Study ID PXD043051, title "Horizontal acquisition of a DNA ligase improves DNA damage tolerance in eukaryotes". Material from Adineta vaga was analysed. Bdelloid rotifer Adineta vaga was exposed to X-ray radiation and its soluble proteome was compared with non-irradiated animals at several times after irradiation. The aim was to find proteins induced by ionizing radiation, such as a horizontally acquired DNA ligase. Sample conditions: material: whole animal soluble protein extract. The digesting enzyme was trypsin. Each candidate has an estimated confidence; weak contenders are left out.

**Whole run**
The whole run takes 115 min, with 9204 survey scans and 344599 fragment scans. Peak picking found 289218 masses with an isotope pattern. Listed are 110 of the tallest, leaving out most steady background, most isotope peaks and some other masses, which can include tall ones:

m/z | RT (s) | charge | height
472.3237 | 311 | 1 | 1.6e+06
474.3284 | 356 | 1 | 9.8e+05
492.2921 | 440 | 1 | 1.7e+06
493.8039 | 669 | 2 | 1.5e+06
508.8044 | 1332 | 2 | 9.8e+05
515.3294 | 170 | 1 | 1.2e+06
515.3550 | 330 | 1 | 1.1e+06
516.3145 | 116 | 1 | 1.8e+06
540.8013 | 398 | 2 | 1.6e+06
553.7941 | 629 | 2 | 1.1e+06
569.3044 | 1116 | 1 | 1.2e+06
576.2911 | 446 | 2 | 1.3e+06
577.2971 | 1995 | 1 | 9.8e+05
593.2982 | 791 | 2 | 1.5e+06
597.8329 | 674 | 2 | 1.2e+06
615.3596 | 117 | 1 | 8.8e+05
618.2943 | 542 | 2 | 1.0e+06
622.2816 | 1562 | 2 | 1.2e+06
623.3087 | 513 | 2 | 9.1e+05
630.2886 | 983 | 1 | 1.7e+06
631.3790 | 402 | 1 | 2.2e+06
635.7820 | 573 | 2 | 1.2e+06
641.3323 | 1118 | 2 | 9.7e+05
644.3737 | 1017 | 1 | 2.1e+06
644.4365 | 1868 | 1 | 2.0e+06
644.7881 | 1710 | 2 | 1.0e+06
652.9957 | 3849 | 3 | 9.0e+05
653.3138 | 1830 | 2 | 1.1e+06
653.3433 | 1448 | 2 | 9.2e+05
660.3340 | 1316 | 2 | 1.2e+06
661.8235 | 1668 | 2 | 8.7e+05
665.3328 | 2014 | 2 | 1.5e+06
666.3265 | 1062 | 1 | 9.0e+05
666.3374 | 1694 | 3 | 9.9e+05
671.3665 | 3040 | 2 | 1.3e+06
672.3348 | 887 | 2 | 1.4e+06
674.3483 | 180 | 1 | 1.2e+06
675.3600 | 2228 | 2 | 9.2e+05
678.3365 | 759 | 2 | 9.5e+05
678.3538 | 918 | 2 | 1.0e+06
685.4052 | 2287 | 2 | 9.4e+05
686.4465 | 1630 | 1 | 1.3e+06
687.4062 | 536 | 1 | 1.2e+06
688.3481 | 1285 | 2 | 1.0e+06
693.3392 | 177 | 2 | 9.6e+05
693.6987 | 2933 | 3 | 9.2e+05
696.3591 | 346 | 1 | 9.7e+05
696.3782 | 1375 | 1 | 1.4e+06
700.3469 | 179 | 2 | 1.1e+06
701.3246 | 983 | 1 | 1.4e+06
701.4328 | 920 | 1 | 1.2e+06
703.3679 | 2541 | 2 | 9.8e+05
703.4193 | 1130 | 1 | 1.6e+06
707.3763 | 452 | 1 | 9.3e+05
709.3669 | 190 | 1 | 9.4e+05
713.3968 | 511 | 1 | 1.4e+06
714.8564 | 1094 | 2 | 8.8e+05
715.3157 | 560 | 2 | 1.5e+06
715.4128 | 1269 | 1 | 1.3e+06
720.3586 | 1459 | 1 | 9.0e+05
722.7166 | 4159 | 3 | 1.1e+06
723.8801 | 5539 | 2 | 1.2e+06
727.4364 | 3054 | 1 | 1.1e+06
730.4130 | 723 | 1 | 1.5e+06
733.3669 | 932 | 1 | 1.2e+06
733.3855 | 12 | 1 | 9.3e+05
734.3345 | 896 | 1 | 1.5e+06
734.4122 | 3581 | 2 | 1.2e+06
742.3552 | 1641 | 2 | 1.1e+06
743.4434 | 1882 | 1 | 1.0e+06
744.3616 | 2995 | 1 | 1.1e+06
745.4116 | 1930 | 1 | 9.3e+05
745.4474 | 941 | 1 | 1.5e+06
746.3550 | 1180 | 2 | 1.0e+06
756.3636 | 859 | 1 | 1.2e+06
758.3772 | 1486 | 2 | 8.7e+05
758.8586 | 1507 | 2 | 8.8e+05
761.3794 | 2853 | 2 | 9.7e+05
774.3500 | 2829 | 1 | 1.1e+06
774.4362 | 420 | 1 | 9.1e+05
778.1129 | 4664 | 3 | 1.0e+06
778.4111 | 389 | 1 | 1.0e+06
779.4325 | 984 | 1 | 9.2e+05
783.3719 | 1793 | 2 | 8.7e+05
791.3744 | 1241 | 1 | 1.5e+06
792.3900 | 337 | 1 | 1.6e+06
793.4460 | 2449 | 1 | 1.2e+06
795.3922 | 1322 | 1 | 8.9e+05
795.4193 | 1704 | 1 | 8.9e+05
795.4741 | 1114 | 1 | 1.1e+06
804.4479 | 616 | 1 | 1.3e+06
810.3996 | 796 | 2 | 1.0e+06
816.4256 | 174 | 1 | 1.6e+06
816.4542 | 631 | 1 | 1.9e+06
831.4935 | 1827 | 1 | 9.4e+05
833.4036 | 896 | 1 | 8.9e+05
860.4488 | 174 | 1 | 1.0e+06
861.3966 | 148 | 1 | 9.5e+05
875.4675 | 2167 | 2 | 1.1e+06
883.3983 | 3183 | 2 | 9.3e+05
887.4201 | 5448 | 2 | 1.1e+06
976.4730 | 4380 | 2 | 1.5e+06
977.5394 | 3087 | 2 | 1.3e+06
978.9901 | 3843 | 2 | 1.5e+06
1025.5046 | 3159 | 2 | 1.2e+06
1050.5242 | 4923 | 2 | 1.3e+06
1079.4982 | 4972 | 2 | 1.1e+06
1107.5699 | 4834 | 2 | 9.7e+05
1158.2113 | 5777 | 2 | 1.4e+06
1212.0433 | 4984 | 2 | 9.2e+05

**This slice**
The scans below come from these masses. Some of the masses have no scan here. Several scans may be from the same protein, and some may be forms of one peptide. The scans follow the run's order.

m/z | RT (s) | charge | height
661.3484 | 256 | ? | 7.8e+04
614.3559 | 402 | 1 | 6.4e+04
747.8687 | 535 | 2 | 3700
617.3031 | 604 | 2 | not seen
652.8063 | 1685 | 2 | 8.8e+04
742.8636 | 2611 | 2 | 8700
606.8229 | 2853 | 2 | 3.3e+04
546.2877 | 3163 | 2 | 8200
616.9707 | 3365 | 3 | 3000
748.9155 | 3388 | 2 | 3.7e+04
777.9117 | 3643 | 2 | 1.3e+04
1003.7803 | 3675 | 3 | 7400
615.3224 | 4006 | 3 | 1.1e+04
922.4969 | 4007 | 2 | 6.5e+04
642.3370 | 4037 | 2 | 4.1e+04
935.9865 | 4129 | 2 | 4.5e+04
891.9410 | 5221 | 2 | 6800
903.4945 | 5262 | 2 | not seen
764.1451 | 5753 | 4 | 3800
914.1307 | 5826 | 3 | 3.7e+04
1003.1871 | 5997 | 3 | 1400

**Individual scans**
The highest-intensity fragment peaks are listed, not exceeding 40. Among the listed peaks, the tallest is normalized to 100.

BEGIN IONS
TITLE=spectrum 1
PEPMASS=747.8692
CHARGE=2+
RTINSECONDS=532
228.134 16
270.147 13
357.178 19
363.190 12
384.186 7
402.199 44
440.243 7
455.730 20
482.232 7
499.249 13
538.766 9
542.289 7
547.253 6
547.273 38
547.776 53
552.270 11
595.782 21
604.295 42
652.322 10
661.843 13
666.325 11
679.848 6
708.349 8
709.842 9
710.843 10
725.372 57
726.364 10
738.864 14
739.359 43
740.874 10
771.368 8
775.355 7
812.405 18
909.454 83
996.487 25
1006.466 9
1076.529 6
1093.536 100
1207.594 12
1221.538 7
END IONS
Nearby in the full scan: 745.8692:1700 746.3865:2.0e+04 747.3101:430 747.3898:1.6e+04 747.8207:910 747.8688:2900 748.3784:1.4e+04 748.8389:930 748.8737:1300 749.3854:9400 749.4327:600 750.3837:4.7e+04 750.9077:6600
Peak labels: no assignments
Proposed peptide: no confident match

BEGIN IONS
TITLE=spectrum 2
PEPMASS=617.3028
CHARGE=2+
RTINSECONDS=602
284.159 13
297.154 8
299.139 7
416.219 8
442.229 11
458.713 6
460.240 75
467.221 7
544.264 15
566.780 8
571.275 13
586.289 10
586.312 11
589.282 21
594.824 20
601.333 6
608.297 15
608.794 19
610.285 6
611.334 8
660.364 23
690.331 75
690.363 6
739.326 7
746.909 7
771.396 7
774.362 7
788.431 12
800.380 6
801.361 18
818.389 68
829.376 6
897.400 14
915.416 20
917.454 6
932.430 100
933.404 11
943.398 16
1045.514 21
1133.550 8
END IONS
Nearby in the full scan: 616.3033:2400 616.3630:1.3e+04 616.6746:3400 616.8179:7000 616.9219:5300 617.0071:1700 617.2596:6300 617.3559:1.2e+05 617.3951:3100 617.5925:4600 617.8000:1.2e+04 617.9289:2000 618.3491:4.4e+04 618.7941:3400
Peak labels:
ion	m/z
y5	589.282
y6	690.331
y7	818.389
b4	416.219
y5-H2O	571.275
y7-H2O	800.380
y7-NH3	801.361
b3-H2O	297.154
prec-H2O 2+	608.297
prec-NH3 2+	608.794
Proposed peptide: QVSTQTPEESK
Probability correct: 0.40
Runners-up: QVSTQTEPESK (prob. 0.40)

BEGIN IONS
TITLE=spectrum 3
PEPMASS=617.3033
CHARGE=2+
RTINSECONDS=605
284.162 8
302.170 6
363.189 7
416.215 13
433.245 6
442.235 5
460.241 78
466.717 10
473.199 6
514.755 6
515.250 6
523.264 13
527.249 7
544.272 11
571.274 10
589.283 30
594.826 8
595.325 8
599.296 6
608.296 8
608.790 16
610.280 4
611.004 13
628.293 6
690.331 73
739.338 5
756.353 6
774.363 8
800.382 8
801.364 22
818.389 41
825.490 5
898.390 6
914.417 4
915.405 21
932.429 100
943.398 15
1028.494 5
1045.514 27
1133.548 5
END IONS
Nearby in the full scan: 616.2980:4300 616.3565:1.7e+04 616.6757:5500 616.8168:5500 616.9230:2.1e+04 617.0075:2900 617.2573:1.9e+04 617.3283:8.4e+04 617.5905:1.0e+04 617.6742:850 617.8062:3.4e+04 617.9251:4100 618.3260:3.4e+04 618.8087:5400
Peak labels:
ion	m/z
y3	363.189
y5	589.283
y6	690.331
y7	818.389
b4	416.215
b5	544.272
y5-H2O	571.274
y7-H2O	800.382
y7-NH3	801.364
b5-NH3	527.249
b6-NH3	628.293
prec-H2O 2+	608.296
prec-NH3 2+	608.790
Proposed peptide: QVSTQTPEESK
Probability correct: 0.60
Runners-up: QVSTQTEPESK (prob. 0.30)

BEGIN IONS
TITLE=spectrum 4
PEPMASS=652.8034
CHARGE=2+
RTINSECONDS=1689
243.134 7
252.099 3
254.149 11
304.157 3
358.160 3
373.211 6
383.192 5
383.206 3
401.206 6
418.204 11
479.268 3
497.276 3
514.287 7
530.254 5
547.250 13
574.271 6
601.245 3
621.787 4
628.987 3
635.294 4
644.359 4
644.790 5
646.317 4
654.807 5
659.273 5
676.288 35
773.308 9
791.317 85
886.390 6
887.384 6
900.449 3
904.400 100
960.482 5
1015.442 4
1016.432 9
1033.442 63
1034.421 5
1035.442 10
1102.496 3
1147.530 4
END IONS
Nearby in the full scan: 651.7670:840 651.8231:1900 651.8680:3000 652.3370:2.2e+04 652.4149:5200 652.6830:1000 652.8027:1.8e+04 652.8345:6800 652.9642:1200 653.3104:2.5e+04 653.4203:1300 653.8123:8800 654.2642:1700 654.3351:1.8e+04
Peak labels:
ion	m/z
y2	304.157
y3	418.204
y4	547.250
y5	676.288
y6	791.317
y7	904.400
y8	1033.442
b4	401.206
b5	514.287
y6-H2O	773.308
y7-H2O	886.390
b3-H2O	254.149
b4-H2O	383.192
internal-IE	243.134
internal-EID	358.160
Proposed peptide: GTIEIDEENER
Probability correct: 0.99
Runners-up: -

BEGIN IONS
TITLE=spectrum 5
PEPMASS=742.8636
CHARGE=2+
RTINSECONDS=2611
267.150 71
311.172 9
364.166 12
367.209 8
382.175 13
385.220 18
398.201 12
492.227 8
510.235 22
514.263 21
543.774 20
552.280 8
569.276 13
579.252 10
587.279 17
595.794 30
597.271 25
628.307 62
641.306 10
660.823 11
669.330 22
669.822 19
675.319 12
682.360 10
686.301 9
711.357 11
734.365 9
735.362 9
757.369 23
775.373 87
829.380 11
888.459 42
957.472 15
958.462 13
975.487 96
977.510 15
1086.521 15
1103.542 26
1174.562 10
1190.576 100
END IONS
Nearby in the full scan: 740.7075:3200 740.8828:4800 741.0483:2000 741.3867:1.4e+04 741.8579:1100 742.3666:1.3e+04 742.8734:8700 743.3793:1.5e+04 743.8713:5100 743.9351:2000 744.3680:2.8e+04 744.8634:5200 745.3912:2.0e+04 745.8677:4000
Peak labels:
ion	m/z
y3	385.220
y4	514.263
y5	628.307
y6	775.373
y7	888.459
y8	975.487
y9	1103.542
y9 2+	552.280
y10	1190.576
y10 2+	595.794
y11 2+	669.330
b3	382.175
b4	510.235
b5	597.271
y3-H2O	367.209
y6-H2O	757.369
y8-H2O	957.472
y8-NH3	958.462
y9-NH3	1086.521
y10-NH3 2+	587.279
y11-NH3 2+	660.823
b3-H2O	364.166
b4-H2O	492.227
b5-H2O	579.252
a2	267.150
a5	569.276
Proposed peptide: FFSQSLFNEHTK
Probability correct: 0.99
Runners-up: -

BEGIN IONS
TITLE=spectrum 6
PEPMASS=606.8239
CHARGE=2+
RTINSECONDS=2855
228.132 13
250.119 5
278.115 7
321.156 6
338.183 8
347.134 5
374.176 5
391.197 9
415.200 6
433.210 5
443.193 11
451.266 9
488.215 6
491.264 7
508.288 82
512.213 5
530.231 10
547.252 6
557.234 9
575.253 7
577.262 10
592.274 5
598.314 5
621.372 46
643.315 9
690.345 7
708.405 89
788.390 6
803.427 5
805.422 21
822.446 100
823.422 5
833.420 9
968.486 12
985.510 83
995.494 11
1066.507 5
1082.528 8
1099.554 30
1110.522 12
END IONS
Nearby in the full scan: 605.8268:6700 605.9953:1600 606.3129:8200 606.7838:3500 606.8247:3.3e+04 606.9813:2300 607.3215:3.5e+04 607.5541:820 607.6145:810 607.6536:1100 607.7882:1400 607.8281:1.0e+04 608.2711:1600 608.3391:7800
Peak labels:
ion	m/z
y2	338.183
y3	451.266
y4	508.288
y5	621.372
y6	708.405
y7	822.446
y8	985.510
y9	1099.554
b2	228.132
b3	391.197
b5	592.274
y2-NH3	321.156
y4-NH3	491.264
y7-NH3	805.422
y8-NH3	968.486
y9-NH3	1082.528
b3-NH3	374.176
b4-NH3	488.215
prec-NH3 2+	598.314
internal-NY-CO	250.119
internal-NY	278.115
Proposed peptide: LNYNSIGLYR
Probability correct: 0.99
Runners-up: -

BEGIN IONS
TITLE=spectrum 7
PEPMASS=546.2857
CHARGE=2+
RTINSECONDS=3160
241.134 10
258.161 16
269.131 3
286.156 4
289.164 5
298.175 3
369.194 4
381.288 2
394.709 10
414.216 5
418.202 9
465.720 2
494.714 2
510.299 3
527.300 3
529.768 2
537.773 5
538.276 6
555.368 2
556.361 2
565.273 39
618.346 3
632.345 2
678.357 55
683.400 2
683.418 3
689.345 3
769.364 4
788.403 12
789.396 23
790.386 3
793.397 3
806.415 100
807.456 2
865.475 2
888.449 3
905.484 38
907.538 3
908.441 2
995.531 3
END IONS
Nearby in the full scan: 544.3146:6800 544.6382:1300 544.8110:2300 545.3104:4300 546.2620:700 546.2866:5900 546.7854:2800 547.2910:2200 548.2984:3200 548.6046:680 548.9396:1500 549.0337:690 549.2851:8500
Peak labels:
ion	m/z
y2	289.164
y3	418.202
y4	565.273
y5	678.357
y6	806.415
y7	905.484
b2	286.156
b3	414.216
b4	527.300
y6-H2O	788.403
y6-NH3	789.396
y6-H2O 2+	394.709
y7-NH3	888.449
a2	258.161
prec-NH3 2+	537.773
prec-NH3 2+ isotope	538.276
Proposed peptide: WVQIFENR
Probability correct: 0.99
Runners-up: -

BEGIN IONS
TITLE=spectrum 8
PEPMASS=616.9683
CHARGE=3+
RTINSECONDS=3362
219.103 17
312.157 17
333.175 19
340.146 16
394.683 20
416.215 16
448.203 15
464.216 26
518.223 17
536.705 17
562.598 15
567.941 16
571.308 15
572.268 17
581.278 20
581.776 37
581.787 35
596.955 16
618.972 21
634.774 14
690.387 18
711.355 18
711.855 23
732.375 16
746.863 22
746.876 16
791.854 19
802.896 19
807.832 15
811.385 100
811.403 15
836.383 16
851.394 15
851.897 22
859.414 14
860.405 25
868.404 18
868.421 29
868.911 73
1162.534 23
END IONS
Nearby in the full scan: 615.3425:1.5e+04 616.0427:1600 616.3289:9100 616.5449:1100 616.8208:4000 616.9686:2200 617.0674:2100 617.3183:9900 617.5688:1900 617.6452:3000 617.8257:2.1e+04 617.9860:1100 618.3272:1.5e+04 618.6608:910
Peak labels:
ion	m/z
y3	333.175
y4	464.216
y6	690.387
y10 2+	581.278
y12 2+	711.355
y13 2+	746.863
y14 2+	811.385
y15 2+	868.404
b15 2+	851.897
y10-H2O 2+	572.268
y15-H2O 2+	859.414
b3-NH3	340.146
y12 2+ isotope	711.855
Proposed peptide: LNEAFIHSC(cam)SILMGEK
Probability correct: 0.99
Runners-up: -

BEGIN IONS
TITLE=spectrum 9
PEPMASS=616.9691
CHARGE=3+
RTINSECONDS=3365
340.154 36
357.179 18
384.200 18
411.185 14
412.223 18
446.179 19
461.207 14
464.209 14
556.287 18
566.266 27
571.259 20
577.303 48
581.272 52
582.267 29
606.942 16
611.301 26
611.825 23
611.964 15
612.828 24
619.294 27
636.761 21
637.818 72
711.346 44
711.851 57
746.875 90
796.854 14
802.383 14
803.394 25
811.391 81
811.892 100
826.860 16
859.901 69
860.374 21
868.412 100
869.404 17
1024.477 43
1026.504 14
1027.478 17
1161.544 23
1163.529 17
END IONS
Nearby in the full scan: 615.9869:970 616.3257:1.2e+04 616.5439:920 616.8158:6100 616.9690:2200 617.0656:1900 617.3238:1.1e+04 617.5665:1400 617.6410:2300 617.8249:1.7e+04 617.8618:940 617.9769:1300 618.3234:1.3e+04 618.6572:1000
The same precursor as scan 8 and at about the same time. The peaks in common include that scan's y4, y10 2+, y12 2+, y13 2+, y14 2+ and y15 2+.
Peak labels:
ion	m/z
y4	464.209
y5	577.303
y9	1024.477
y10	1161.544
y10 2+	581.272
y11 2+	637.818
y12 2+	711.346
y13 2+	746.875
y14 2+	811.391
y15 2+	868.412
b3	357.179
y14-H2O 2+	802.383
y15-NH3 2+	859.901
b3-NH3	340.154
b4-NH3	411.185
b10-H2O 2+	571.259
prec-NH3 3+	611.301
y12 2+ isotope	711.851
y14 2+ isotope	811.892
Proposed peptide: LNEAFIHSC(cam)SILMGEK
Probability correct: 0.99
Runners-up: -

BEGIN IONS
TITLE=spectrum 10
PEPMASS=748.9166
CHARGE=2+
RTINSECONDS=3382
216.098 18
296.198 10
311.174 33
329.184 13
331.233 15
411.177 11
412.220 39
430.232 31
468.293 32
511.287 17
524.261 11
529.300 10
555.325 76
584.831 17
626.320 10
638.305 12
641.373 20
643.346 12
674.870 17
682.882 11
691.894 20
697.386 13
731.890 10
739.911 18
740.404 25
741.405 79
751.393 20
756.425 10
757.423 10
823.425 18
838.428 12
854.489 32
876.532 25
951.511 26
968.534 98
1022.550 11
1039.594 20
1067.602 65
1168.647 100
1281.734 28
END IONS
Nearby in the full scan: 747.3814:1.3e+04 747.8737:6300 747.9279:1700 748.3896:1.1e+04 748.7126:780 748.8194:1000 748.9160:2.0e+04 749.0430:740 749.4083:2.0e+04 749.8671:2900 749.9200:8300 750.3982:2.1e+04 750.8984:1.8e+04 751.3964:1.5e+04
Peak labels:
ion	m/z
y3	331.233
y4	468.293
y5	555.325
y6	741.405
y7	854.489
y8	968.534
y11	1281.734
y11 2+	641.373
y12 2+	691.894
b2	216.098
b5	529.300
b6	643.346
b7	756.425
y8-NH3	951.511
y12-H2O 2+	682.882
b5-H2O	511.287
b6-NH3	626.320
prec-H2O 2+	739.911
prec-NH3 2+	740.404
internal-TLN-H2O	311.174
internal-TLN	329.184
internal-WSH	411.177
internal-LWSH	524.261
Proposed peptide: NTVTLNLWSHLAK
Probability correct: 0.99
Runners-up: -

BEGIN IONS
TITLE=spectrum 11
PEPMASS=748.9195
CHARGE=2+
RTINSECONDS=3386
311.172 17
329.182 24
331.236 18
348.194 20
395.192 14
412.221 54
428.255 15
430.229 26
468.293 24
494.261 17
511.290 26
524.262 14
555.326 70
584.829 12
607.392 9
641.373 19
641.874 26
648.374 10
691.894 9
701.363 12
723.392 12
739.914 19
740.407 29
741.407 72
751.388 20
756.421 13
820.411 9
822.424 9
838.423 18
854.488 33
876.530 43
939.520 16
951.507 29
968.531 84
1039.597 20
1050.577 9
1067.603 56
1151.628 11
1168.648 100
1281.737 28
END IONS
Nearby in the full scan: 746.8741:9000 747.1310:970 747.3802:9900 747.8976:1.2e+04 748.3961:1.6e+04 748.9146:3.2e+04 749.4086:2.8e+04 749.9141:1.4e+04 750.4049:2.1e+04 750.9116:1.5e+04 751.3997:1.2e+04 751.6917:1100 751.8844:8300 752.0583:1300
The same precursor as scan 10 and at about the same time. Recurring here: that scan's y4, y5, y6, y7, y8, y11, y11 2+ and y12 2+.
Peak labels:
ion	m/z
y3	331.236
y4	468.293
y5	555.326
y6	741.407
y7	854.488
y8	968.531
y11	1281.737
y11 2+	641.373
y12 2+	691.894
b7	756.421
y6-H2O	723.392
y8-NH3	951.507
b5-H2O	511.290
prec-H2O 2+	739.914
prec-NH3 2+	740.407
internal-TLN-H2O	311.172
internal-TLN	329.182
internal-LWSH	524.262
y11 2+ isotope	641.874
Proposed peptide: NTVTLNLWSHLAK
Probability correct: 0.99
Runners-up: -

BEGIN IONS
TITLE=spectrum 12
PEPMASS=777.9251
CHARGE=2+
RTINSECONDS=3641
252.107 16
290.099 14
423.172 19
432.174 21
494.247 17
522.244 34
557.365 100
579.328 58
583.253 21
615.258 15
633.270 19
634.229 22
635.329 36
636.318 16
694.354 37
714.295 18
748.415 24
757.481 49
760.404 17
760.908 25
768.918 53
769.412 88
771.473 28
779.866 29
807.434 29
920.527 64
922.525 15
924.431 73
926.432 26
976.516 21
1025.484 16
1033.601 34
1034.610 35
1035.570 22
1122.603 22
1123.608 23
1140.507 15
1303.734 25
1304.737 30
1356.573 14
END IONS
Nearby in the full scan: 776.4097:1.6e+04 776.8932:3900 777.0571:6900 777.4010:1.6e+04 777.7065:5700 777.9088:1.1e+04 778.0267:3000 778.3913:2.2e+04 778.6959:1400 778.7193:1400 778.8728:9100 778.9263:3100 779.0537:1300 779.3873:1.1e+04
Peak labels:
ion	m/z
y4	579.328
y5	694.354
y6	807.434
y7	920.527
y8	1033.601
y11	1303.734
b2	252.107
b4	423.172
b5	522.244
b6	635.329
b7	748.415
b9	976.516
a5	494.247
prec-H2O 2+	768.918
prec-NH3 2+	769.412
y8 isotope	1034.610
y11 isotope	1304.737
Proposed peptide: HNGNVLLLDYIQR
Probability correct: 0.99
Runners-up: -

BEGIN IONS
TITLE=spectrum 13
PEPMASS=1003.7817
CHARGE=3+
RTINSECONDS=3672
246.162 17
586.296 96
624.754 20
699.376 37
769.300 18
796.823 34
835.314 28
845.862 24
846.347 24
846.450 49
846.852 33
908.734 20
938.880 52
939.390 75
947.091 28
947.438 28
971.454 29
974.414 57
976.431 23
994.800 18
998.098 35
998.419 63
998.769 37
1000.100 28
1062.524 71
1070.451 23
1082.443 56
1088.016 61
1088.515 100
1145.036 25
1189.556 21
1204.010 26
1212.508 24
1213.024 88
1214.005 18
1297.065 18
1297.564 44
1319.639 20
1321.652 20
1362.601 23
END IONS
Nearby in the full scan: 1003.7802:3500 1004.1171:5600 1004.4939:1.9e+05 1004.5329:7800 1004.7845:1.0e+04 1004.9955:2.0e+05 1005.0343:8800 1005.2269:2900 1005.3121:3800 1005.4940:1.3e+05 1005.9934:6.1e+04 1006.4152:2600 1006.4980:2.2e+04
Peak labels:
ion	m/z
y5	586.296
y6	699.376
y7	846.450
y9	1062.524
y11	1319.639
y18 2+	1088.016
y19 2+	1145.036
y22 2+	1297.065
y23 2+	1362.601
y23 3+	908.734
b8	835.314
b15 2+	845.862
b16 2+	938.880
b17 2+	974.414
b19 2+	1082.443
b21 2+	1212.508
b21-NH3 2+	1204.010
prec-NH3 3+	998.098
y18 2+ isotope	1088.515
y22 2+ isotope	1297.564
Proposed peptide: GDIMGC(cam)SNPHPHC(cam)QVWATDFLPNEAR
Probability correct: 0.90
Runners-up: -

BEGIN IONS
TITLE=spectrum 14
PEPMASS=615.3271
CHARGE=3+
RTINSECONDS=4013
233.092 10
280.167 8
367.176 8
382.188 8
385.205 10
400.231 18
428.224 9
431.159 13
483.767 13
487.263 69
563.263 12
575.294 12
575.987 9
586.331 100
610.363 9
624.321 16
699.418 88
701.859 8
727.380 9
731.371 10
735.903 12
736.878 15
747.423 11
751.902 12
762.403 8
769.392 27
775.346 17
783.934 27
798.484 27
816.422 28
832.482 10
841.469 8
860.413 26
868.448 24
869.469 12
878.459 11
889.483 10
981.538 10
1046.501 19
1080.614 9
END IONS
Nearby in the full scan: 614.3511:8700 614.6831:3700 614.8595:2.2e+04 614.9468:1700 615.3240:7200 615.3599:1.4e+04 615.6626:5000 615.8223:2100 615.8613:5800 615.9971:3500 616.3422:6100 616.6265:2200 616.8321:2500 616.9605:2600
Peak labels:
ion	m/z
y3	400.231
y4	487.263
y5	586.331
y6	699.418
y7	798.484
y13 2+	783.934
b6	731.371
b7	860.413
b8	1046.501
b13-H2O 2+	762.403
internal-DEW	431.159
internal-PLKDEW	769.392
Proposed peptide: YNPLKDEWVLVSPQR
Probability correct: 0.99
Runners-up: -

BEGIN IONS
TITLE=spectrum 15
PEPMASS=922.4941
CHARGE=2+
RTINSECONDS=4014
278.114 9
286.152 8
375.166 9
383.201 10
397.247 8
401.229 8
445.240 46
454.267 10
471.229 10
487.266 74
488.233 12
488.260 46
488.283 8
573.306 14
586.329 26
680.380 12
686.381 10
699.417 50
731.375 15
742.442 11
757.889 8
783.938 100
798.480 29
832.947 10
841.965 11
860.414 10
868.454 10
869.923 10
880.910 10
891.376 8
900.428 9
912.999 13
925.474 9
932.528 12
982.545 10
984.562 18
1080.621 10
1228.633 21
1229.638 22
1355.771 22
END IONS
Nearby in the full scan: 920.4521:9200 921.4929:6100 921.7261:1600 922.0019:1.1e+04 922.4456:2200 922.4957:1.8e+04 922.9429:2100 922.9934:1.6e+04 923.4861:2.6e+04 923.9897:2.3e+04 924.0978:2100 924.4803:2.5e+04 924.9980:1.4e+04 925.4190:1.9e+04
The same neutral mass as scan 14, at another charge and at about the same time. The peaks in common include scan 14's b6, b7, y4, y5, y6, y7 and y13 2+.
Peak labels:
ion	m/z
y4	487.266
y5	586.329
y6	699.417
y7	798.480
y8	984.562
y10	1228.633
y13 2+	783.938
b2	278.114
b3	375.166
b6	731.375
b7	860.414
y2-NH3	286.152
y3-NH3	383.201
b4-NH3	471.229
internal-LVSP	397.247
internal-PLKD	454.267
y10 isotope	1229.638
Proposed peptide: YNPLKDEWVLVSPQR
Probability correct: 0.99
Runners-up: -

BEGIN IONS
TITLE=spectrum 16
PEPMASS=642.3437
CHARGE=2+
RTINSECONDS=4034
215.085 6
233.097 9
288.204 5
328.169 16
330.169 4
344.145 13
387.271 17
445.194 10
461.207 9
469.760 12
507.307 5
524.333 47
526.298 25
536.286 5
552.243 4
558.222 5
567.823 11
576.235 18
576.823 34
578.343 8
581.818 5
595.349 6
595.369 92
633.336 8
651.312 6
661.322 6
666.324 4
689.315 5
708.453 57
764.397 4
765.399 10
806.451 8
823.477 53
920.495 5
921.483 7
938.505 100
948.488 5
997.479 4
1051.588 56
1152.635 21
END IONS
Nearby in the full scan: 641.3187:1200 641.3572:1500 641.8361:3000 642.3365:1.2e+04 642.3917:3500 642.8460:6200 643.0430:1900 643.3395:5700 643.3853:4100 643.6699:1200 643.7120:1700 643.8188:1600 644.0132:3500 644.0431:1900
Peak labels:
ion	m/z
y2	288.204
y3	387.271
y4	524.333
y5	595.369
y6	708.453
y7	823.477
y8	938.505
y8 2+	469.760
y9	1051.588
y9 2+	526.298
y10	1152.635
y10 2+	576.823
b2	233.097
b4	461.207
b5	576.235
b6	689.315
y4-NH3	507.307
y5-NH3	578.343
y7-NH3	806.451
y8-H2O	920.495
y8-NH3	921.483
y10-H2O 2+	567.823
b2-H2O	215.085
b3-H2O	328.169
b5-H2O	558.222
a6	661.322
prec-H2O 2+	633.336
internal-TLD	330.169
internal-LDD	344.145
internal-TLDD	445.194
Proposed peptide: MTLDDIAHVVR(me)
Probability correct: 0.85
Runners-up: -

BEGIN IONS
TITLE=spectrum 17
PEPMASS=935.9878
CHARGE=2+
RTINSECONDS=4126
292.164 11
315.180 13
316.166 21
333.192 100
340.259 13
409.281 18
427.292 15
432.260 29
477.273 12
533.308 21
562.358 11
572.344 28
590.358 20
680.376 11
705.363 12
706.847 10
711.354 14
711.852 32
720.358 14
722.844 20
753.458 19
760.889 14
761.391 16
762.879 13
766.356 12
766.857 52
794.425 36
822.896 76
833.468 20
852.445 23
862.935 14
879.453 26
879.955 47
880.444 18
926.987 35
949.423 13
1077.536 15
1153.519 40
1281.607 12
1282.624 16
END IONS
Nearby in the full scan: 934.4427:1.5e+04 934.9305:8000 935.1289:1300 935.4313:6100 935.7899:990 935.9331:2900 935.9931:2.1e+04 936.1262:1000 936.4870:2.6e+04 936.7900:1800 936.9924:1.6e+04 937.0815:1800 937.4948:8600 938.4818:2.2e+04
Peak labels:
ion	m/z
y2	333.192
y3	432.260
y4	533.308
y5	680.376
y6	794.425
y9	1153.519
y10	1281.607
y11 2+	722.844
y12 2+	766.356
y13 2+	822.896
y14 2+	879.453
b3	340.259
b4	427.292
b5	590.358
b7	833.468
b9	1077.536
b12 2+	720.358
b14 2+	862.935
y2-H2O	315.180
y2-NH3	316.166
b4-H2O	409.281
b5-H2O	572.344
b12-H2O 2+	711.354
b12-NH3 2+	711.852
b13-H2O 2+	760.889
b13-NH3 2+	761.391
a5	562.358
prec-H2O 2+	926.987
internal-YK	292.164
internal-LLSY	477.273
y14 2+ isotope	879.955
Proposed peptide: LLLSYKDEDNFTVWK
Probability correct: 0.99
Runners-up: -

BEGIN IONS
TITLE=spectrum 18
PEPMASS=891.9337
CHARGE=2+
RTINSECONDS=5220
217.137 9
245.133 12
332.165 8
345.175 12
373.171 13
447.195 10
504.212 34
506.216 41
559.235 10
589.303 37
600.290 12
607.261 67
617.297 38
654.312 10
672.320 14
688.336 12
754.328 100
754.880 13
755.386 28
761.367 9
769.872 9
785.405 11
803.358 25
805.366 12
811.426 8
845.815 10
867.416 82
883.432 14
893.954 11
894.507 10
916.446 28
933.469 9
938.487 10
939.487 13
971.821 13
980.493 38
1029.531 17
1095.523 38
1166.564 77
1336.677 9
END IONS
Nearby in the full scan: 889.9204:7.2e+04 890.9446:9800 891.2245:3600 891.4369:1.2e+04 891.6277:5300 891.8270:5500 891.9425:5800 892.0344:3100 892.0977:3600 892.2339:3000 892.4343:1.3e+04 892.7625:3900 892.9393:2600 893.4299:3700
Peak labels:
ion	m/z
y4	506.216
y5	607.261
y6	754.328
y7	867.416
y8	980.493
y9	1095.523
y10	1166.564
y12	1336.677
y14 2+	769.872
b2	245.133
b3	332.165
b4	447.195
b5	504.212
b6	617.297
b7	688.336
b8	803.358
b9	916.446
b10	1029.531
y14-NH3 2+	761.367
a2	217.137
a6	589.303
internal-LSDG	373.171
Proposed peptide: MLSDGIAN(deam)LLFTGC(cam)NR
Probability correct: 0.99
Runners-up: -

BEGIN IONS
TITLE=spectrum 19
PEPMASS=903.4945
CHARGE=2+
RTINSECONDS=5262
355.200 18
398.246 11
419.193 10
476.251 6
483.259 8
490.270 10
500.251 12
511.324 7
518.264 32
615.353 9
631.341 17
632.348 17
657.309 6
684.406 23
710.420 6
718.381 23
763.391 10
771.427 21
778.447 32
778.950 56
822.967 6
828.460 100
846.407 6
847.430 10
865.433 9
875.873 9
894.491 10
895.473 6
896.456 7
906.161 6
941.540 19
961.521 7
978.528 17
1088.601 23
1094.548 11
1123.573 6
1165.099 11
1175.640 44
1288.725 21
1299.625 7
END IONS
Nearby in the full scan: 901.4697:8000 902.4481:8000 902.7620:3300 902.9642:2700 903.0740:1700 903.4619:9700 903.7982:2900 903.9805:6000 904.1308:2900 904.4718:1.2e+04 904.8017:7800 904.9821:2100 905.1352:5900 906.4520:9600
Peak labels:
ion	m/z
y6	684.406
y7	771.427
y8	828.460
y9	941.540
y10	1088.601
y11	1175.640
y12	1288.725
y15 2+	778.447
b4	419.193
b5	518.264
b6	631.341
b7	718.381
b8	865.433
b9	978.528
b5-H2O	500.251
b8-H2O	847.430
prec-H2O 2+	894.491
internal-SPAV	355.200
internal-PAVISF	615.353
y15 2+ isotope	778.950
Proposed peptide: YSPAVISFLGSPIIDAR
Probability correct: 0.99
Runners-up: -

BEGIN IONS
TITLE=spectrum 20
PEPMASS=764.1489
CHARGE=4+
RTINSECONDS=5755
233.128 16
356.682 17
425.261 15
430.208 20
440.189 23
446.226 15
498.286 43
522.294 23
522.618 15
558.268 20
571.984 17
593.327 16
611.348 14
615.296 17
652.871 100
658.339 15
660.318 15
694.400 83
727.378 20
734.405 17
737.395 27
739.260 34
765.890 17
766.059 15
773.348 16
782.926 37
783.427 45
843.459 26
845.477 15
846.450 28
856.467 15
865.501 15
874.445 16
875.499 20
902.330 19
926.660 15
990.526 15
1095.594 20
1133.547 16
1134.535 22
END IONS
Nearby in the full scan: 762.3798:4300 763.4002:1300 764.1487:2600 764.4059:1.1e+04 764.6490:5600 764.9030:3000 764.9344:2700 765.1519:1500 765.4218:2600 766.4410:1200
Peak labels:
ion	m/z
y4	498.286
y12 2+	652.871
y13 2+	734.405
y14 2+	782.926
y14 3+	522.294
y15 2+	856.467
b6	727.378
b7	874.445
b10 2+	615.296
a7	846.450
y14 2+ isotope	783.427
Proposed peptide: TIDFHLFEEPLFPYPLTE(me)ALPASVHR
Probability correct: 0.35
Runners-up: -

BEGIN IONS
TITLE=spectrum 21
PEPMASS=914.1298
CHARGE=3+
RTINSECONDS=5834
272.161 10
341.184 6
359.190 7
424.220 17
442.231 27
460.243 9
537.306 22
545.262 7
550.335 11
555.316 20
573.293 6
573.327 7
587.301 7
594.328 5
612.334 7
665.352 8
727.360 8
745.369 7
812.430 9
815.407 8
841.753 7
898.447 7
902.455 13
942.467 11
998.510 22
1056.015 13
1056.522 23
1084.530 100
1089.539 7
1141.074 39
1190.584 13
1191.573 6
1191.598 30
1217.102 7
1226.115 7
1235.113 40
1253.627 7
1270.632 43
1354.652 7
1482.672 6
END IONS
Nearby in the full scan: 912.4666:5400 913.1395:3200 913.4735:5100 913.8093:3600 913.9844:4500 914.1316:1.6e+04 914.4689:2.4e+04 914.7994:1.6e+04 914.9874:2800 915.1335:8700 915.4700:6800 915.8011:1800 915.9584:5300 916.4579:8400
Peak labels:
ion	m/z
y4	550.335
y5	665.352
y6	812.430
y9	1191.573
y10	1354.652
y15 2+	942.467
y17 2+	1056.015
y18 2+	1084.530
y19 2+	1141.074
y20 2+	1191.598
y21 2+	1235.113
y22 2+	1270.632
b3	272.161
b4	359.190
b5	460.243
b6	573.327
y21-H2O 2+	1226.115
b4-H2O	341.184
b5-H2O	442.231
b6-H2O	555.316
b7-H2O	612.334
b8-NH3	727.360
y17 2+ isotope	1056.522
Proposed peptide: SIASTIGNLSSLLEYTDYFDQFKK
Probability correct: 0.99
Runners-up: -

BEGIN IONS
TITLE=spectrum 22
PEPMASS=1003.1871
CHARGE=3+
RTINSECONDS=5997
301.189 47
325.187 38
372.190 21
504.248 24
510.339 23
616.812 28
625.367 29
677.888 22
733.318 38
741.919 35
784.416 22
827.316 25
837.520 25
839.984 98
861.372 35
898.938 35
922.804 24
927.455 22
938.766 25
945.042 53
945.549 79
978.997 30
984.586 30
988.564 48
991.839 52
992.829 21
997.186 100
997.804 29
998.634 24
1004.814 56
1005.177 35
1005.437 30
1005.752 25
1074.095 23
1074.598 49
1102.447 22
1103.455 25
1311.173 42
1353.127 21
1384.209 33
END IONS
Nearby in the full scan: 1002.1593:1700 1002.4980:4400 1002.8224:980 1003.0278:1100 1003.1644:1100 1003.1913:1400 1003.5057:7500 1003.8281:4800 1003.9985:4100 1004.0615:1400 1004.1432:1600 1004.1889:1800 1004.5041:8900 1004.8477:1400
Peak labels:
ion	m/z
y4	510.339
y5	625.367
y7	837.520
y8	984.586
y11 2+	677.888
y12 2+	741.919
y14 2+	839.984
y16 2+	945.042
y17 2+	988.564
y19 2+	1074.095
y24 3+	922.804
b4	504.248
b6	733.318
b7	861.372
b3-NH3	372.190
b10-NH3	1102.447
prec-H2O 3+	997.186
internal-PVQ	325.187
y16 2+ isotope	945.549
y19 2+ isotope	1074.598
b10-NH3 isotope	1103.455
Proposed peptide: QLFDDNQGNSPLPVQLEQFVLDHILK
Probability correct: 0.90
Runners-up: -

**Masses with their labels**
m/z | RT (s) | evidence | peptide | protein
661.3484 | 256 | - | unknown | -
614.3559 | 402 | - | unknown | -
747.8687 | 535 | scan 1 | unknown | -
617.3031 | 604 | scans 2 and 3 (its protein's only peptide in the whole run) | QVSTQTPEESK (uncertain) | NAD(P)(+)--arginine ADP-ribosyltransferase (A0A815NQQ6), if the peptide is right (rests on one peptide)
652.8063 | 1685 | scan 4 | GTIEIDEENER | Aminopeptidase (A0A814K1F4)
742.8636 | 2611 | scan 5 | FFSQSLFNEHTK | Mon2/Sec7/BIG1-like HDS domain-containing protein (A0A815LYY7)
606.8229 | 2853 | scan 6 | LNYNSIGLYR | Aminopeptidase (A0A814K1F4)
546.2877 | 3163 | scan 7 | WVQIFENR | Galactose-1-phosphate uridylyltransferase (A0A814GGT9)
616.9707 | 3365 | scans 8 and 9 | LNEAFIHSC(cam)SILMGEK | Uncharacterized protein (A0A814H0Q6)
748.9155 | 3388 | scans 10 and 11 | NTVTLNLWSHLAK | Aminopeptidase (A0A814K1F4)
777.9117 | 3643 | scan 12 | HNGNVLLLDYIQR | Galactose-1-phosphate uridylyltransferase (A0A814GGT9)
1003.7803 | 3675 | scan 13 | GDIMGC(cam)SNPHPHC(cam)QVWATDFLPNEAR | Galactose-1-phosphate uridylyltransferase (A0A814GGT9)
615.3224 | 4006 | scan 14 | YNPLKDEWVLVSPQR | Galactose-1-phosphate uridylyltransferase (A0A814GGT9)
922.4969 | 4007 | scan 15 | YNPLKDEWVLVSPQR | Galactose-1-phosphate uridylyltransferase (A0A814GGT9)
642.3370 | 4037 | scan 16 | MTLDDIAHVVR(me) | Galactose-1-phosphate uridylyltransferase (A0A814GGT9)
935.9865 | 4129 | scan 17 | LLLSYKDEDNFTVWK | Aminopeptidase (A0A814K1F4)
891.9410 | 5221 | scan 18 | MLSDGIAN(deam)LLFTGC(cam)NR | Mon2/Sec7/BIG1-like HDS domain-containing protein (A0A815LYY7)
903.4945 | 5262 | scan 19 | YSPAVISFLGSPIIDAR | Mon2/Sec7/BIG1-like HDS domain-containing protein (A0A815LYY7)
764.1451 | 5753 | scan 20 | TIDFHLFEEPLFPYPLTE(me)ALPASVHR (only a guess) | Uncharacterized protein (A0A814H0Q6), if the peptide is right
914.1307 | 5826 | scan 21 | SIASTIGNLSSLLEYTDYFDQFKK | Aminopeptidase (A0A814K1F4)
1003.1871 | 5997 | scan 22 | QLFDDNQGNSPLPVQLEQFVLDHILK | Uncharacterized protein (A0A814H0Q6)

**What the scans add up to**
- Scans 4, 6, 10, 11, 17 and 21: 5 peptides of Aminopeptidase (BJG266_LOCUS18187, A0A814K1F4, Adineta steineri). These scans cover residues 76-86, 430-442, 539-548 and 597-635 of its 870 residues.
- Scans 5, 18 and 19: 3 peptides of Mon2/Sec7/BIG1-like HDS domain-containing protein (XAT740_LOCUS34734, A0A815LYY7, Adineta ricciae). These scans cover residues 252-268, 1653-1668 and 1765-1776 of its 1877 residues.
- Scans 7, 12, 13, 14, 15 and 16: 5 peptides of Galactose-1-phosphate uridylyltransferase (EDS130_LOCUS14642, A0A814GGT9, Adineta ricciae). These scans cover residues 13-27, 146-156, 171-204 and 217-229 of its 381 residues.
- Scans 8, 9 and 22: 2 peptides of Uncharacterized protein (EDS130_LOCUS14253, A0A814H0Q6, Adineta ricciae). These scans cover residues 32-57 and 120-135 of its 310 residues. Scan 20 may belong here too.